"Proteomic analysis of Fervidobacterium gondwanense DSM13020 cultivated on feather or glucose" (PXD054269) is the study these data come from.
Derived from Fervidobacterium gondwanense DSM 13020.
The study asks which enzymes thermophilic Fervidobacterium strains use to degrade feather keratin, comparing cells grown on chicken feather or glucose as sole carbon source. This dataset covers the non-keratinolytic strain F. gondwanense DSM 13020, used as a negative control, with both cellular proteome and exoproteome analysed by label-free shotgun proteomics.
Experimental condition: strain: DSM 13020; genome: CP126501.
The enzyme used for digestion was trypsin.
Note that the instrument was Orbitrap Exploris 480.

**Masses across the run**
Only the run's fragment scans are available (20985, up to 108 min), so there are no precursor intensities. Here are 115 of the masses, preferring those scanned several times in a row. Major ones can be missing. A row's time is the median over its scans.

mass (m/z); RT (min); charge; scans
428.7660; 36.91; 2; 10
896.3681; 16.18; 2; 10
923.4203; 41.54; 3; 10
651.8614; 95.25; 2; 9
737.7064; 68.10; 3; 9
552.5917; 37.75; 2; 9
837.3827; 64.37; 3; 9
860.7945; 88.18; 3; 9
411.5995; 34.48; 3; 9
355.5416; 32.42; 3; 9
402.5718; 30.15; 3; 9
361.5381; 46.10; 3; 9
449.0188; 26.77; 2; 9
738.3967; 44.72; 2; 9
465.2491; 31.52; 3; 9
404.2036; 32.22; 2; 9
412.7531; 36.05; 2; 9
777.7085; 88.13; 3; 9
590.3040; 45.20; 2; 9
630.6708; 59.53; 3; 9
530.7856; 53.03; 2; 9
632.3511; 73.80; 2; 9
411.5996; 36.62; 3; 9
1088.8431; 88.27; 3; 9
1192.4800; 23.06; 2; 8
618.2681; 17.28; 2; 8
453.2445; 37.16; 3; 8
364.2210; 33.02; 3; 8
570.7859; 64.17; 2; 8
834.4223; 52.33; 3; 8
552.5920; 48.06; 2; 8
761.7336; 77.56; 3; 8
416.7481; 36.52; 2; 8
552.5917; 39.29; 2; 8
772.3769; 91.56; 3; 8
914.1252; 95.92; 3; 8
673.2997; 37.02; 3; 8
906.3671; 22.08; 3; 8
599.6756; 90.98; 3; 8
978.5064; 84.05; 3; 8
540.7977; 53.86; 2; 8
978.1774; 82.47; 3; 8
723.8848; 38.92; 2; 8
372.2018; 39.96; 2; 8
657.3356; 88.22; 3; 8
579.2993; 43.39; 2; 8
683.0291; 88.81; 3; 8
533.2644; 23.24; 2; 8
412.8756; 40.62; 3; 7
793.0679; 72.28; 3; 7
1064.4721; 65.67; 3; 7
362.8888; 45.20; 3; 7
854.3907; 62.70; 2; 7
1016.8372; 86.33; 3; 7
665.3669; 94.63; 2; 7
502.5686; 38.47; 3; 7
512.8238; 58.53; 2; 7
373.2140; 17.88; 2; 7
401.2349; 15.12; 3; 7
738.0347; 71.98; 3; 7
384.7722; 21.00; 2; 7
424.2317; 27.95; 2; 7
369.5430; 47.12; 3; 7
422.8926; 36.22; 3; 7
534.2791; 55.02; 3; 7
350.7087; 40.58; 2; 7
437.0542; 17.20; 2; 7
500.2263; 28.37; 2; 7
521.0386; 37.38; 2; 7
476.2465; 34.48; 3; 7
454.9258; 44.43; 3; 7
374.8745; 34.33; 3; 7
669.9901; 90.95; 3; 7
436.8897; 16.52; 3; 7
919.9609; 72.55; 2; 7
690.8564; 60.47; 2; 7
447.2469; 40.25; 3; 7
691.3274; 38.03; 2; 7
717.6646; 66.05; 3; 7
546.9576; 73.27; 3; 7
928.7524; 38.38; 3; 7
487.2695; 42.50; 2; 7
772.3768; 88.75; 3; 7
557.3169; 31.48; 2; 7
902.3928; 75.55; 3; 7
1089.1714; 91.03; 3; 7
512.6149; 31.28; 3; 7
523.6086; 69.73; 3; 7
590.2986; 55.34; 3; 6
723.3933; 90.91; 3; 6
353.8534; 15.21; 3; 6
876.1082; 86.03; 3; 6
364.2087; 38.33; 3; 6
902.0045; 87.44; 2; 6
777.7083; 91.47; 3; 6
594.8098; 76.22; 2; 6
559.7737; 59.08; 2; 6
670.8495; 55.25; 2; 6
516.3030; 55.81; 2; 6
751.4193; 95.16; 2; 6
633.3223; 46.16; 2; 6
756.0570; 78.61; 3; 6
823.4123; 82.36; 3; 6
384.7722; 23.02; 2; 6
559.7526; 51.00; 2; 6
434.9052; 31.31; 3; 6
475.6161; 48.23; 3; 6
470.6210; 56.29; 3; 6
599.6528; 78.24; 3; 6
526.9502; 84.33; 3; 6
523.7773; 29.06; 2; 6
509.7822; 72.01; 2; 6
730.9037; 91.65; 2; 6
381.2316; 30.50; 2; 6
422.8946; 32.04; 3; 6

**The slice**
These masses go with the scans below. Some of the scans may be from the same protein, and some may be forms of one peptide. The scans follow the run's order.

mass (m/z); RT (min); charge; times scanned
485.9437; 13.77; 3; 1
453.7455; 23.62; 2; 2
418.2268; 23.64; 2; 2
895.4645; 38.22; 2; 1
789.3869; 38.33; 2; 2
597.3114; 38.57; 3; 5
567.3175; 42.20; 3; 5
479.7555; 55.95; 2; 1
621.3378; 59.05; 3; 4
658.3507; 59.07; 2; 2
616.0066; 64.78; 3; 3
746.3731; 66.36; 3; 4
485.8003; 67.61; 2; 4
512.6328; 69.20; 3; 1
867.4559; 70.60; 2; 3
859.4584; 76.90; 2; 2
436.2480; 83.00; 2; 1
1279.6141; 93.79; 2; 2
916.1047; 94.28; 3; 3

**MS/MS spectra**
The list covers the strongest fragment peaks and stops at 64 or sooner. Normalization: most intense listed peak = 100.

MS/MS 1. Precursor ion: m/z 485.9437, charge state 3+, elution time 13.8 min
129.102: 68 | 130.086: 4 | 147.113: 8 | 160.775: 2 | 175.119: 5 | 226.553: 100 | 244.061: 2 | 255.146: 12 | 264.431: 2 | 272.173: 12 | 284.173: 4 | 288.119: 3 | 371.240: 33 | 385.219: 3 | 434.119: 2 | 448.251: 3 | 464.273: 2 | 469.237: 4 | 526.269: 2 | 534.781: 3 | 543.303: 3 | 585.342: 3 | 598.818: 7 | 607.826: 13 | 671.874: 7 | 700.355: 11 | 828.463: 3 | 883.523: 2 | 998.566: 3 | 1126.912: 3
Rank 1: LKESAVKDTVTHK (confidence 0.99)
From: Elongation factor G (SAMN02745226_00200, A0A1M7RV98)
Identified fragments:
  129.102 y1-H2O
  130.086 y1-NH3
  147.113 y1
  284.173 y2
  288.119 ESA internal
  385.219 y3
  448.251 y12+++
  464.273 y8++
  534.781 y10-NH3++
  543.303 y10++
  585.342 y5
  598.818 y11-H2O++
  607.826 y11++
  671.874 y12++
  700.355 y6
  828.463 y7
  998.566 y9

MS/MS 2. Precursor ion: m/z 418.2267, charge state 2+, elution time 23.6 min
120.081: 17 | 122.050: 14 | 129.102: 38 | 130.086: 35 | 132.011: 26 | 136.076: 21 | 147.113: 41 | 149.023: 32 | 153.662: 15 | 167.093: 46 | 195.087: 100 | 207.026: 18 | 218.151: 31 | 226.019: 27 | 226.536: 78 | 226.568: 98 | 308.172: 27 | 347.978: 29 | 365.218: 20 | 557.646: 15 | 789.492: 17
Rank 1: GHLYFAK (confidence 0.98)
From: Elongation factor G (SAMN02745226_00200, A0A1M7RV98)
Identified fragments:
  120.081 immonium F
  129.102 y1-H2O
  130.086 y1-NH3
  136.076 immonium Y
  147.113 y1
  167.093 a2
  195.087 b2
  218.151 y2
  308.172 b3
  365.218 y3

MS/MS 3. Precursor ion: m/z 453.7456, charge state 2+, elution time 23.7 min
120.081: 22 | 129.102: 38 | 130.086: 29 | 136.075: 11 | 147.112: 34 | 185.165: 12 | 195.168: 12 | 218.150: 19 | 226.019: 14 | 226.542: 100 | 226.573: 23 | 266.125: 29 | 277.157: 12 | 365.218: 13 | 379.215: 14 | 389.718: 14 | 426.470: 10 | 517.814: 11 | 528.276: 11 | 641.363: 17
Relative to scan 2, the neutral mass is about 71.04 Da heavier. Shared peaks include scan 2's y1, y2 and y3. Moved by the same mass: that scan's b2 to 266.125 (b3 here), b3 to 379.215 (b4 here).
Rank 1: AGHLYFAK (confidence 0.99)
From: Elongation factor G (SAMN02745226_00200, A0A1M7RV98)
Identified fragments:
  120.081 immonium F
  129.102 y1-H2O
  130.086 y1-NH3
  136.075 immonium Y
  147.112 y1
  218.150 y2
  266.125 b3
  277.157 LY internal
  365.218 y3
  379.215 b4
  389.718 y6++
  528.276 y4
  641.363 y5

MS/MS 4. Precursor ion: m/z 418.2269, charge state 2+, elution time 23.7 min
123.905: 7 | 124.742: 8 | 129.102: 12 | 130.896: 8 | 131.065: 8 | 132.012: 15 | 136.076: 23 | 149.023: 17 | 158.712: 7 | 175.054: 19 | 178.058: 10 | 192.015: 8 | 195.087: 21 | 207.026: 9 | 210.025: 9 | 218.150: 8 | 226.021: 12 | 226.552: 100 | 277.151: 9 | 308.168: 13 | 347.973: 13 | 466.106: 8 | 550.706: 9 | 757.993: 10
Rank 1: unknown

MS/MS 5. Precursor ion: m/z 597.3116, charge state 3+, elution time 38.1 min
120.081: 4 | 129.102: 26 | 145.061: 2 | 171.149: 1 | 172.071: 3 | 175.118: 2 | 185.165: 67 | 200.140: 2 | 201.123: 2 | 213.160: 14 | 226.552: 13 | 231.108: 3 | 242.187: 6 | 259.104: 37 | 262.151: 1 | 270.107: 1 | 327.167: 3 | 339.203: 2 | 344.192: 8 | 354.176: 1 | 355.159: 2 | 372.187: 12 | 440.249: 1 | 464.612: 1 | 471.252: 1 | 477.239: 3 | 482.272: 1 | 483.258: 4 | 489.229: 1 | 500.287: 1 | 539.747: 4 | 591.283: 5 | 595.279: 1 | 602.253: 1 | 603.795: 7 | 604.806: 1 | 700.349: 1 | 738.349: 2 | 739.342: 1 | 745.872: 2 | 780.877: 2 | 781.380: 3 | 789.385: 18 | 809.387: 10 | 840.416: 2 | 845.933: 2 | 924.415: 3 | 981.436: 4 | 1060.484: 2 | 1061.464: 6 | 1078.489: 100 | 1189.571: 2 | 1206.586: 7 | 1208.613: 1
Rank 1: VISGNLKPGDAFNNTSR (confidence 0.99)
From: Elongation factor G (SAMN02745226_00200, A0A1M7RV98)
Identified fragments:
  120.081 immonium F
  145.061 SG internal
  172.071 GN internal
  175.118 y1
  185.165 a2
  201.123 IS internal
  213.160 b2
  242.187 LK internal
  259.104 SGN internal
  262.151 y2
  270.107 PGD internal
  339.203 b4-H2O
  372.187 ISGN internal
  471.252 b5
  477.239 y4
  539.747 y10++
  591.283 y5
  595.279 y11-NH3++
  602.253 PGDAFN internal
  603.795 y11++
  738.349 y6
  745.872 y14++
  780.877 y15-NH3++
  781.380 y15-NH3++ isotope
  789.385 y15++
  809.387 y7
  845.933 y16++
  924.415 y8
  981.436 y9
  1060.484 y10-H2O
  1061.464 y10-NH3
  1078.489 y10
  1206.586 y11

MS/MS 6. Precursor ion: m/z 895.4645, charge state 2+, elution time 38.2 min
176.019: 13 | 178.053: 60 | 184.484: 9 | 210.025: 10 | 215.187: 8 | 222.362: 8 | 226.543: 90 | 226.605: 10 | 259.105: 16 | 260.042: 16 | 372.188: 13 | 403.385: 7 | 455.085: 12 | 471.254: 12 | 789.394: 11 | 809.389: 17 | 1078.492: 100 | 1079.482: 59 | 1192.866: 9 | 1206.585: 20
The same neutral mass as scan 5, in a different charge state and at about the same time. Shared peaks include scan 5's b5, y7, y10, y11 and y15++.
Rank 1: VISGNLKPGDAFNNTSR (confidence 0.90)
From: Elongation factor G (SAMN02745226_00200, A0A1M7RV98)
Identified fragments:
  259.105 SGN internal
  372.188 ISGN internal
  471.254 b5
  789.394 y15++
  809.389 y7
  1078.492 y10
  1206.585 y11

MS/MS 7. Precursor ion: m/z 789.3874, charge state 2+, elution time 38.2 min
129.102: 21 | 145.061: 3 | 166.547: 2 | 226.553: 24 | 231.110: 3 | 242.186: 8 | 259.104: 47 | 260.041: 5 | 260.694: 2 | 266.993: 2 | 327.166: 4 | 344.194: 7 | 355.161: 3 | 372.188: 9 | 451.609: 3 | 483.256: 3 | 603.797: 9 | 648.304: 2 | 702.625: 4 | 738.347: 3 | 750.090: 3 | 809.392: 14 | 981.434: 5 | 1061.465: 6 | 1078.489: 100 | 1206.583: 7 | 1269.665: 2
Against scan 5, this peptide measures about 212.15 Da lighter. Recurring here: scan 5's y6, y7, y9, y10, y11 and y11++. Moved by the same mass: scan 5's b5 to 259.104 (b3 here).
Rank 1: SGNLKPGDAFNNTSR (confidence 0.99)
From: Elongation factor G (SAMN02745226_00200, A0A1M7RV98)
Identified fragments:
  145.061 b2
  231.110 a3
  242.186 LK internal
  259.104 b3
  344.194 a4
  355.161 b4-NH3
  372.188 b4
  483.256 b5-NH3
  603.797 y11++
  738.347 y6
  809.392 y7
  981.434 y9
  1061.465 y10-NH3
  1078.489 y10
  1206.583 y11

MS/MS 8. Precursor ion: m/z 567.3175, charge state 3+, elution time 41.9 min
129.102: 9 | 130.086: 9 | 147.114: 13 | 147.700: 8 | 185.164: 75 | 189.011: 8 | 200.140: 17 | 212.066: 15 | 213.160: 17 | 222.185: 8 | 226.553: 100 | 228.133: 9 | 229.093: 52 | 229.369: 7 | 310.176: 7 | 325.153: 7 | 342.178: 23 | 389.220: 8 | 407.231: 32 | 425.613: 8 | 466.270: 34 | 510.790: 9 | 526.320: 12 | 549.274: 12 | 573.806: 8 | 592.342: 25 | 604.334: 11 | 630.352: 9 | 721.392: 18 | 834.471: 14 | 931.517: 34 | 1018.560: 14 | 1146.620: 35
Rank 1: VINNIGASPLEGKPYK (confidence 0.99)
From: Elongation factor G (SAMN02745226_00200, A0A1M7RV98)
Identified fragments:
  129.102 y1-H2O
  130.086 y1-NH3
  147.114 y1
  185.164 a2
  200.140 IN-CO internal
  213.160 b2
  228.133 IN internal
  229.093 NN internal
  310.176 y2
  342.178 INN internal
  389.220 y3-H2O
  407.231 y3
  466.270 y8++
  573.806 y11++
  592.342 y5
  630.352 y12++
  721.392 y6
  834.471 y7
  931.517 y8
  1018.560 y9
  1146.620 y11

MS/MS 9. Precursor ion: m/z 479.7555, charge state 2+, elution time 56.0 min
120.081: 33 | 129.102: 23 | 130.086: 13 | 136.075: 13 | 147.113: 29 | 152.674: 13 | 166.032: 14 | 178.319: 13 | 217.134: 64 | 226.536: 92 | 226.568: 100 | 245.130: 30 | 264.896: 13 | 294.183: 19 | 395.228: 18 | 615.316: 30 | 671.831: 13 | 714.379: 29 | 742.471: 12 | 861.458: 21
Rank 1: PFVGYTFK (confidence 0.99)
From: Elongation factor G (SAMN02745226_00200, A0A1M7RV98)
Identified fragments:
  120.081 immonium F
  129.102 y1-H2O
  130.086 y1-NH3
  136.075 immonium Y
  147.113 y1
  217.134 a2
  245.130 b2
  294.183 y2
  395.228 y3
  615.316 y5
  714.379 y6
  861.458 y7

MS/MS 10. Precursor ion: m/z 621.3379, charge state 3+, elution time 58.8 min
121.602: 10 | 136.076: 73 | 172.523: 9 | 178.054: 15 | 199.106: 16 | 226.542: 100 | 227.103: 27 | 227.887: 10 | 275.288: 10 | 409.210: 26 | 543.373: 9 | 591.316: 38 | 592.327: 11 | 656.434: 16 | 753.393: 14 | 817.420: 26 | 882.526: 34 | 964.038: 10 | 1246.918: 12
Rank 1: KLTIISPEYPEPM[Oxidation]ISK (confidence 0.90)
From: Elongation factor G (SAMN02745226_00200, A0A1M7RV98)
Identified fragments:
  136.076 immonium Y
  199.106 PE-CO internal
  227.103 PE internal
  409.210 y7++
  591.316 y5
  656.434 b6
  817.420 y7
  882.526 b8

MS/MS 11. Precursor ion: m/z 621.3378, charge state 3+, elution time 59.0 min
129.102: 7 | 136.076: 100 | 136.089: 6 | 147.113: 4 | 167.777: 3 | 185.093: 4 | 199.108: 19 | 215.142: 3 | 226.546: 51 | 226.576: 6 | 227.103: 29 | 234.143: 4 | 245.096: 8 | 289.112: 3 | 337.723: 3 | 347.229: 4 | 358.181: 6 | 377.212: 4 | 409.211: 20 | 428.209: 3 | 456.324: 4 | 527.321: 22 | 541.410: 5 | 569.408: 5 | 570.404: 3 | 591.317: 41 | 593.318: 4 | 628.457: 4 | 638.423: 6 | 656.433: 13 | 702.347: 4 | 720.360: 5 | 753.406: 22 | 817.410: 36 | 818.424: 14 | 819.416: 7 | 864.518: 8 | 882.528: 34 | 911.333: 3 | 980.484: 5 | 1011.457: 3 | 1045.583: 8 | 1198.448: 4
The same precursor as scan 10 and at about the same time. The peaks in common include that scan's b6, b8, y5, y7 and y7++.
Rank 1: KLTIISPEYPEPM[Oxidation]ISK (confidence 0.99)
From: Elongation factor G (SAMN02745226_00200, A0A1M7RV98)
Identified fragments:
  129.102 y1-H2O
  136.076 immonium Y
  147.113 y1
  185.093 SP internal
  199.108 PE-CO internal
  227.103 PE internal
  234.143 y2
  245.096 PM[Oxidation] internal
  347.229 y3
  358.181 PM[Oxidation]I internal
  377.212 y7-CH4SO++
  409.211 y7++
  456.324 b4
  527.321 y5-CH4SO
  541.410 a5
  569.408 b5
  591.317 y5
  638.423 b6-H2O
  656.433 b6
  702.347 y6-H2O
  720.360 y6
  817.410 y7
  864.518 b8-H2O
  882.528 b8
  980.484 y8
  1045.583 b9

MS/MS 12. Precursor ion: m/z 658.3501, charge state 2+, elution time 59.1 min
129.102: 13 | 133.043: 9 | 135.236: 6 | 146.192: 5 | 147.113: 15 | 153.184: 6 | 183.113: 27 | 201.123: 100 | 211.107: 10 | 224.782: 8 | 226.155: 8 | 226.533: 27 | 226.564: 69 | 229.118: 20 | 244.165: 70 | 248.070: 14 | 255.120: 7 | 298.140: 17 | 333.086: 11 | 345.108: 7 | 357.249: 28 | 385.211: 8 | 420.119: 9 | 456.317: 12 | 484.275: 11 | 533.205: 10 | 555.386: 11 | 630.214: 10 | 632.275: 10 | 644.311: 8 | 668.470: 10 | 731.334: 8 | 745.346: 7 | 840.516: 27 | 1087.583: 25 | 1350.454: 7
Rank 1: EVSC[Carbamidomethyl]GDIVVLPK (confidence 0.99)
From: Elongation factor G (SAMN02745226_00200, A0A1M7RV98)
Identified fragments:
  129.102 y1-H2O
  133.043 immonium C(cam)
  147.113 y1
  201.123 a2
  211.107 b2-H2O
  226.155 y2-H2O
  229.118 b2
  244.165 y2
  248.070 SC[Carbamidomethyl] internal
  298.140 b3-H2O
  333.086 C[Carbamidomethyl]GD internal
  357.249 y3
  420.119 SC[Carbamidomethyl]GD internal
  456.317 y4
  533.205 b5
  555.386 y5
  630.214 b6-H2O
  668.470 y6
  840.516 y8
  1087.583 y10

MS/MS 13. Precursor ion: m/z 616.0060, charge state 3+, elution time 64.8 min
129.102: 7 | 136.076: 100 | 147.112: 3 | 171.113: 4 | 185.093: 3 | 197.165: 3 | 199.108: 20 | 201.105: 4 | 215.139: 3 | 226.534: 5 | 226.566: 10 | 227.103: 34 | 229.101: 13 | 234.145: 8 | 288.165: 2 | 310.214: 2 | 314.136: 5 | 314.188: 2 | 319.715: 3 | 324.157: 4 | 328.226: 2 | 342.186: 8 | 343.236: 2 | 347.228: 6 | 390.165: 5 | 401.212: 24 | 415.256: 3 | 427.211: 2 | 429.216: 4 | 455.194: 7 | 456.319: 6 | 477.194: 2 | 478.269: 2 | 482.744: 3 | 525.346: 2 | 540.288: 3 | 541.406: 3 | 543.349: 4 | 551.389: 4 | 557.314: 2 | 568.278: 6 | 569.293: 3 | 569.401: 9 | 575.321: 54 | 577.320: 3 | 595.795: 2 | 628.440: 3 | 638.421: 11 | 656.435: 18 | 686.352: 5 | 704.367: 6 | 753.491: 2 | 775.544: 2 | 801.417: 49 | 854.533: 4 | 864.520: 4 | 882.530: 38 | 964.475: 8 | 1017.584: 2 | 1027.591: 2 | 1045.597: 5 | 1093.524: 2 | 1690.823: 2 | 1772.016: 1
Compared with scan 11, this peptide measures about 16.00 Da lighter. Recurring here: that scan's b4, b5, b6, b8, b9, y1, y2 and y3. Moved by the same mass, divided by the ion's charge: scan 11's y5 to 575.321, y6 to 704.367, y7 to 801.417, y7++ to 401.212, y8 to 964.475.
Rank 1: KLTIISPEYPEPMISK (confidence 0.99)
From: Elongation factor G (SAMN02745226_00200, A0A1M7RV98)
Identified fragments:
  129.102 y1-H2O
  136.076 immonium Y
  147.112 y1
  185.093 SP internal
  199.108 PE-CO internal
  201.105 PM-CO internal
  215.139 LT internal
  227.103 PE internal
  229.101 PM internal
  234.145 y2
  288.165 y5++
  310.214 LTI-H2O internal
  314.136 SPE internal
  319.715 b6-H2O++
  324.157 PEP internal
  328.226 LTI internal
  342.186 PMI internal
  343.236 b3
  347.228 y3
  390.165 PEY internal
  401.212 y7++
  415.256 TIIS internal
  429.216 PMIS internal
  455.194 PEPM internal
  456.319 b4
  478.269 y4
  482.744 y8++
  541.406 a5
  551.389 b5-H2O
  557.314 y5-H2O
  568.278 PEPMI internal
  569.401 b5
  575.321 y5
  595.795 y10++
  628.440 a6
  638.421 b6-H2O
  656.435 b6
  686.352 y6-H2O
  704.367 y6
  753.491 b7
  801.417 y7
  854.533 a8
  864.520 b8-H2O
  882.530 b8
  964.475 y8
  1027.591 b9-H2O
  1045.597 b9
  1093.524 y9

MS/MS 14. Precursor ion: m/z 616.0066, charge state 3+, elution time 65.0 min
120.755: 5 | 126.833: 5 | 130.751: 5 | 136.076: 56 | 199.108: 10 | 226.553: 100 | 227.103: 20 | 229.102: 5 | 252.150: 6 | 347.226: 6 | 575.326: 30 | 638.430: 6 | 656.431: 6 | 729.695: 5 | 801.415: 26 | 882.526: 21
The same precursor as scan 13 and at about the same time. Shared peaks include that scan's b6, b8, y3, y5 and y7.
Rank 1: KLTIISPEYPEPMISK (confidence 0.90)
From: Elongation factor G (SAMN02745226_00200, A0A1M7RV98)
Identified fragments:
  136.076 immonium Y
  199.108 PE-CO internal
  227.103 PE internal
  347.226 y3
  575.326 y5
  656.431 b6
  801.415 y7
  882.526 b8

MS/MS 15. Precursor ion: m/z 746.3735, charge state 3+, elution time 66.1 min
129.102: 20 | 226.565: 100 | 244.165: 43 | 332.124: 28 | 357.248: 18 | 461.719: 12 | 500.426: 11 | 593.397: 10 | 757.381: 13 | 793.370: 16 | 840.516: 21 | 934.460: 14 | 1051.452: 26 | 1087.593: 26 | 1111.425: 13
Relative to scan 12, this peptide measures about 921.41 Da heavier. The peaks in common include scan 12's y2, y3 and y8.
Rank 1: GKDTYEVEEVSC[Carbamidomethyl]GDIVVLPK (confidence 0.90)
From: Elongation factor G (SAMN02745226_00200, A0A1M7RV98)
Identified fragments:
  129.102 y1-H2O
  244.165 y2
  357.248 y3
  793.370 b7
  840.516 y8
  1051.452 b9

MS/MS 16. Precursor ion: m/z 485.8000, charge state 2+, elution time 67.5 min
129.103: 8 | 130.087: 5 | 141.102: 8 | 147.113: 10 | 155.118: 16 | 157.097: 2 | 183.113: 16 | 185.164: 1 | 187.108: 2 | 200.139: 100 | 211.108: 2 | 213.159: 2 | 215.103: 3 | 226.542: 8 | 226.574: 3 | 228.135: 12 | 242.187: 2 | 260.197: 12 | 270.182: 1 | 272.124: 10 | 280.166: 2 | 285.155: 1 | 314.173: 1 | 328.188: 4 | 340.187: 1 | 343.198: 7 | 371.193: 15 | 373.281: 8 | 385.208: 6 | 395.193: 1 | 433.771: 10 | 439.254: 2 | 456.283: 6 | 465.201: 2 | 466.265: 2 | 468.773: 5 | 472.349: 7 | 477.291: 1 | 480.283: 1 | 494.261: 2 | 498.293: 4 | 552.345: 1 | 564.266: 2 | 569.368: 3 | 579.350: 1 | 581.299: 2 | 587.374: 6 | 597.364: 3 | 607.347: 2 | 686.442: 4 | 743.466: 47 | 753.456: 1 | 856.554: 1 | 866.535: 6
Rank 1: NIGVDVLLK (confidence 0.99)
From: Elongation factor G (SAMN02745226_00200, A0A1M7RV98)
Identified fragments:
  129.103 y1-H2O
  130.087 y1-NH3
  147.113 y1
  157.097 GV internal
  185.164 VL-CO internal
  187.108 VD-CO internal
  200.139 a2
  211.108 b2-NH3
  213.159 VL internal
  215.103 VD internal
  228.135 b2
  242.187 y2-H2O
  260.197 y2
  270.182 IGV internal
  272.124 GVD internal
  285.155 b3
  314.173 VDV internal
  328.188 DVL internal
  371.193 GVDV internal
  373.281 y3
  385.208 IGVD internal
  472.349 y4
  477.291 precursor-NH3++
  569.368 y5-H2O
  581.299 b6-NH3
  587.374 y5
  686.442 y6
  743.466 y7
  856.554 y8

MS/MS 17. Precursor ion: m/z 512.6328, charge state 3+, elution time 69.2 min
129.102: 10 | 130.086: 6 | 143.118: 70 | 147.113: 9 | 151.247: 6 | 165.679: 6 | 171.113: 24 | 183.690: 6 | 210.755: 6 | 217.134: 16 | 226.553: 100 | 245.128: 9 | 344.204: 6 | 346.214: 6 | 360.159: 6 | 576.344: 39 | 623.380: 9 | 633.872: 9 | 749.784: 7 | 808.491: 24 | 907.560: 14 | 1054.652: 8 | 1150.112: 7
Rank 1: AVVDPFVGKLSYIK (confidence 0.90)
From: Elongation factor G (SAMN02745226_00200, A0A1M7RV98)
Identified fragments:
  129.102 y1-H2O
  130.086 y1-NH3
  143.118 a2
  147.113 y1
  171.113 b2
  217.134 PF-CO internal
  245.128 PF internal
  576.344 y10++
  623.380 y5
  808.491 y7
  907.560 y8

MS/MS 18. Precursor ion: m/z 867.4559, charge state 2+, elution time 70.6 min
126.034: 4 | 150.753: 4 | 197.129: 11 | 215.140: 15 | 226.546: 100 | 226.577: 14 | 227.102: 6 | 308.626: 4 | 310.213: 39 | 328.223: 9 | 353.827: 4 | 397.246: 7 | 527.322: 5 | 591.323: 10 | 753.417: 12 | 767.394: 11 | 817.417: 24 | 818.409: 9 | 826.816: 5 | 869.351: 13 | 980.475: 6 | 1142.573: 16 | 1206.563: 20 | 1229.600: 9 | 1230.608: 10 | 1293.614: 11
Against scan 11, this peptide measures about 128.09 Da lighter. Shared peaks include scan 11's y5, y7 and y8. Moved by the same mass: scan 11's b4 to 328.223 (b3 here).
Rank 1: LTIISPEYPEPM[Oxidation]ISK (confidence 0.99)
From: Elongation factor G (SAMN02745226_00200, A0A1M7RV98)
Identified fragments:
  197.129 b2-H2O
  215.140 b2
  310.213 b3-H2O
  328.223 b3
  527.322 y5-CH4SO
  591.323 y5
  753.417 y7-CH4SO
  817.417 y7
  980.475 y8
  1142.573 y10-CH4SO
  1206.563 y10
  1229.600 y11-CH4SO
  1230.608 y11-CH4SO isotope
  1293.614 y11

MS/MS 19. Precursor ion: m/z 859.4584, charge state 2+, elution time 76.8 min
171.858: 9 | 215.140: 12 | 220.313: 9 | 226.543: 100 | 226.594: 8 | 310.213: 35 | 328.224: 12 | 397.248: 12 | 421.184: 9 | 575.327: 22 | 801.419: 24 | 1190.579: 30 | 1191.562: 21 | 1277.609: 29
Relative to scan 18, the neutral mass is about 16.00 Da lighter. The peaks in common include scan 18's b2 and b3. Shifted by that mass: scan 18's y5 to 575.327, y7 to 801.419, y10 to 1190.579, y11 to 1277.609.
Rank 1: LTIISPEYPEPMISK (confidence 0.90)
From: Elongation factor G (SAMN02745226_00200, A0A1M7RV98)
Identified fragments:
  215.140 b2
  310.213 b3-H2O
  328.224 b3
  575.327 y5
  801.419 y7
  1190.579 y10
  1277.609 y11

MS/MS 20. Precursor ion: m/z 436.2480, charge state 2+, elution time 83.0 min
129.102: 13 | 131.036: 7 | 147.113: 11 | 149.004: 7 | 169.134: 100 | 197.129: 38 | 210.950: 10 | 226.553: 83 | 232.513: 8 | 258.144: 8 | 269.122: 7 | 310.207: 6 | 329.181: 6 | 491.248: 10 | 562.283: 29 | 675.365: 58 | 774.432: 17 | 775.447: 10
Rank 1: PVLAGSAEK (confidence 0.99)
From: Elongation factor G (SAMN02745226_00200, A0A1M7RV98)
Identified fragments:
  129.102 y1-H2O
  147.113 y1
  169.134 a2
  197.129 b2
  258.144 y2-H2O
  310.207 b3
  329.181 y3-H2O
  491.248 y5
  562.283 y6
  675.365 y7
  774.432 y8

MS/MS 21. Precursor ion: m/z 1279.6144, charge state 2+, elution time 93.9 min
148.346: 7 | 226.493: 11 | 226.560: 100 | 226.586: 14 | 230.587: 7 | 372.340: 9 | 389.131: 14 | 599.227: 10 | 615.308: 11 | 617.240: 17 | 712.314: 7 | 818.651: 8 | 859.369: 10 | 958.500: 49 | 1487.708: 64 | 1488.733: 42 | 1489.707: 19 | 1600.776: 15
Rank 1: LESGDEVEVIPSETDPFVGYTFK (confidence 0.60)
From: Elongation factor G (SAMN02745226_00200, A0A1M7RV98), if the peptide is right
Identified fragments:
  389.131 ESGD internal
  615.308 y5
  712.314 b7-H2O
  859.369 b8
  958.500 y8
  1487.708 y13
  1600.776 y14

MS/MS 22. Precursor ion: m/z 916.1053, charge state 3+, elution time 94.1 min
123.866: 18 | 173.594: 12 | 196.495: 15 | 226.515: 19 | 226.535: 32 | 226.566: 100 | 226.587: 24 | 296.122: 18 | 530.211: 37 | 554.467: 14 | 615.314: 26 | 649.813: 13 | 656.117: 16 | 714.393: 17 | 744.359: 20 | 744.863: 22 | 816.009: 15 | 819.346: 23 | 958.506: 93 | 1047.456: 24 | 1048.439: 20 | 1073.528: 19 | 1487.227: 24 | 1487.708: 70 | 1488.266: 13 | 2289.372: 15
Rank 1: STLESGDEVEVIPSETDPFVGYTFK (confidence 0.90)
From: Elongation factor G (SAMN02745226_00200, A0A1M7RV98)
Identified fragments:
  530.211 PSETD internal
  615.314 y5
  714.393 y6
  744.359 y13++
  744.863 y13++ isotope
  819.346 b8
  958.506 y8
  1047.456 b10
  1073.528 y9
  1487.708 y13

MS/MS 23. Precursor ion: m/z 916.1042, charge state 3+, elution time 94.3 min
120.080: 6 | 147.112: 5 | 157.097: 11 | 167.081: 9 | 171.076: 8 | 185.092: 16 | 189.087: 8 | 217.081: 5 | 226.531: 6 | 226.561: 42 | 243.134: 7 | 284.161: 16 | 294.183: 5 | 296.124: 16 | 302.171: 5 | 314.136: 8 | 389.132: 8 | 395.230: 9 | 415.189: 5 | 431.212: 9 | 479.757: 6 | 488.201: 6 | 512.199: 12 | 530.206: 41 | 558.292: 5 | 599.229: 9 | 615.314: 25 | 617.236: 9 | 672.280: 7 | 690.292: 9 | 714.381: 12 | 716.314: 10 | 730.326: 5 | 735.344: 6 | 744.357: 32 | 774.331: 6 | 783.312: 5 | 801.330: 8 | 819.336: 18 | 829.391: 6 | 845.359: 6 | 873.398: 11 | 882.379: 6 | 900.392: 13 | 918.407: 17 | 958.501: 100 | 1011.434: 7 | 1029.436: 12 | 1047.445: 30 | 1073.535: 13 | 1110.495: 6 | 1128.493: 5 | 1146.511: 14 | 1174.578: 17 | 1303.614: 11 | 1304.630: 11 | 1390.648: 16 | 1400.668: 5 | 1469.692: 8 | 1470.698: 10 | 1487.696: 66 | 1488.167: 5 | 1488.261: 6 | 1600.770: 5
The same precursor as scan 22 and at about the same time. The peaks in common include that scan's b8, b10, y5, y6, y8, y9, y13 and y13++.
Rank 1: STLESGDEVEVIPSETDPFVGYTFK (confidence 0.99)
From: Elongation factor G (SAMN02745226_00200, A0A1M7RV98)
Identified fragments:
  120.080 immonium F
  147.112 y1
  157.097 VG internal
  167.081 PS-H2O internal
  171.076 b2-H2O
  185.092 PS internal
  189.087 b2
  217.081 ES internal
  243.134 LE internal
  284.161 b3-H2O
  294.183 y2
  296.124 PSE-H2O internal
  302.171 b3
  314.136 PSE internal
  389.132 ESGD internal
  395.230 y3
  431.212 b4
  479.757 y8++
  530.206 PSETD internal
  558.292 y4
  615.314 y5
  672.280 b7-H2O
  690.292 b7
  714.381 y6
  735.344 y13-H2O++
  744.357 y13++
  801.330 b8-H2O
  819.336 b8
  900.392 b9-H2O
  918.407 b9
  958.501 y8
  1029.436 b10-H2O
  1047.445 b10
  1073.535 y9
  1128.493 b11-H2O
  1146.511 b11
  1174.578 y10
  1303.614 y11
  1390.648 y12
  1469.692 y13-H2O
  1470.698 y13-NH3
  1487.696 y13
  1600.770 y14

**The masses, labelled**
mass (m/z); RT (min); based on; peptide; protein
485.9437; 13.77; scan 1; LKESAVKDTVTHK; Elongation factor G (A0A1M7RV98)
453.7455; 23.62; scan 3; AGHLYFAK; Elongation factor G (A0A1M7RV98)
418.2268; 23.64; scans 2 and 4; GHLYFAK; Elongation factor G (A0A1M7RV98)
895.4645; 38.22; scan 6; VISGNLKPGDAFNNTSR; Elongation factor G (A0A1M7RV98)
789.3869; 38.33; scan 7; SGNLKPGDAFNNTSR; Elongation factor G (A0A1M7RV98)
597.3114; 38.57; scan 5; VISGNLKPGDAFNNTSR; Elongation factor G (A0A1M7RV98)
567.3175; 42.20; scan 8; VINNIGASPLEGKPYK; Elongation factor G (A0A1M7RV98)
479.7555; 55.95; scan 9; PFVGYTFK; Elongation factor G (A0A1M7RV98)
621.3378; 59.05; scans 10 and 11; KLTIISPEYPEPM[Oxidation]ISK; Elongation factor G (A0A1M7RV98)
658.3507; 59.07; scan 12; EVSC[Carbamidomethyl]GDIVVLPK; Elongation factor G (A0A1M7RV98)
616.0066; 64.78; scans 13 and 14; KLTIISPEYPEPMISK; Elongation factor G (A0A1M7RV98)
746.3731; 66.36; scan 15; GKDTYEVEEVSC[Carbamidomethyl]GDIVVLPK; Elongation factor G (A0A1M7RV98)
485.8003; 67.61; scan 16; NIGVDVLLK; Elongation factor G (A0A1M7RV98)
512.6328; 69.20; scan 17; AVVDPFVGKLSYIK; Elongation factor G (A0A1M7RV98)
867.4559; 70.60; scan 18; LTIISPEYPEPM[Oxidation]ISK; Elongation factor G (A0A1M7RV98)
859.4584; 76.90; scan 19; LTIISPEYPEPMISK; Elongation factor G (A0A1M7RV98)
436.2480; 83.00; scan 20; PVLAGSAEK; Elongation factor G (A0A1M7RV98)
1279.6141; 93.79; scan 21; LESGDEVEVIPSETDPFVGYTFK (uncertain); Elongation factor G (A0A1M7RV98), if the peptide is right
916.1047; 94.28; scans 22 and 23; STLESGDEVEVIPSETDPFVGYTFK; Elongation factor G (A0A1M7RV98)

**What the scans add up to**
- Scans 1, 2, 3, 5, 6, 7, 8, 9, 10, 11, 12, 13, 14, 15, 16, 17, 18, 19, 20, 22 and 23: 15 peptides of Elongation factor G (SAMN02745226_00200, A0A1M7RV98). These scans cover residues 241-330, 336-376 and 379-394 of its 685 residues. Scan 21 may belong here too.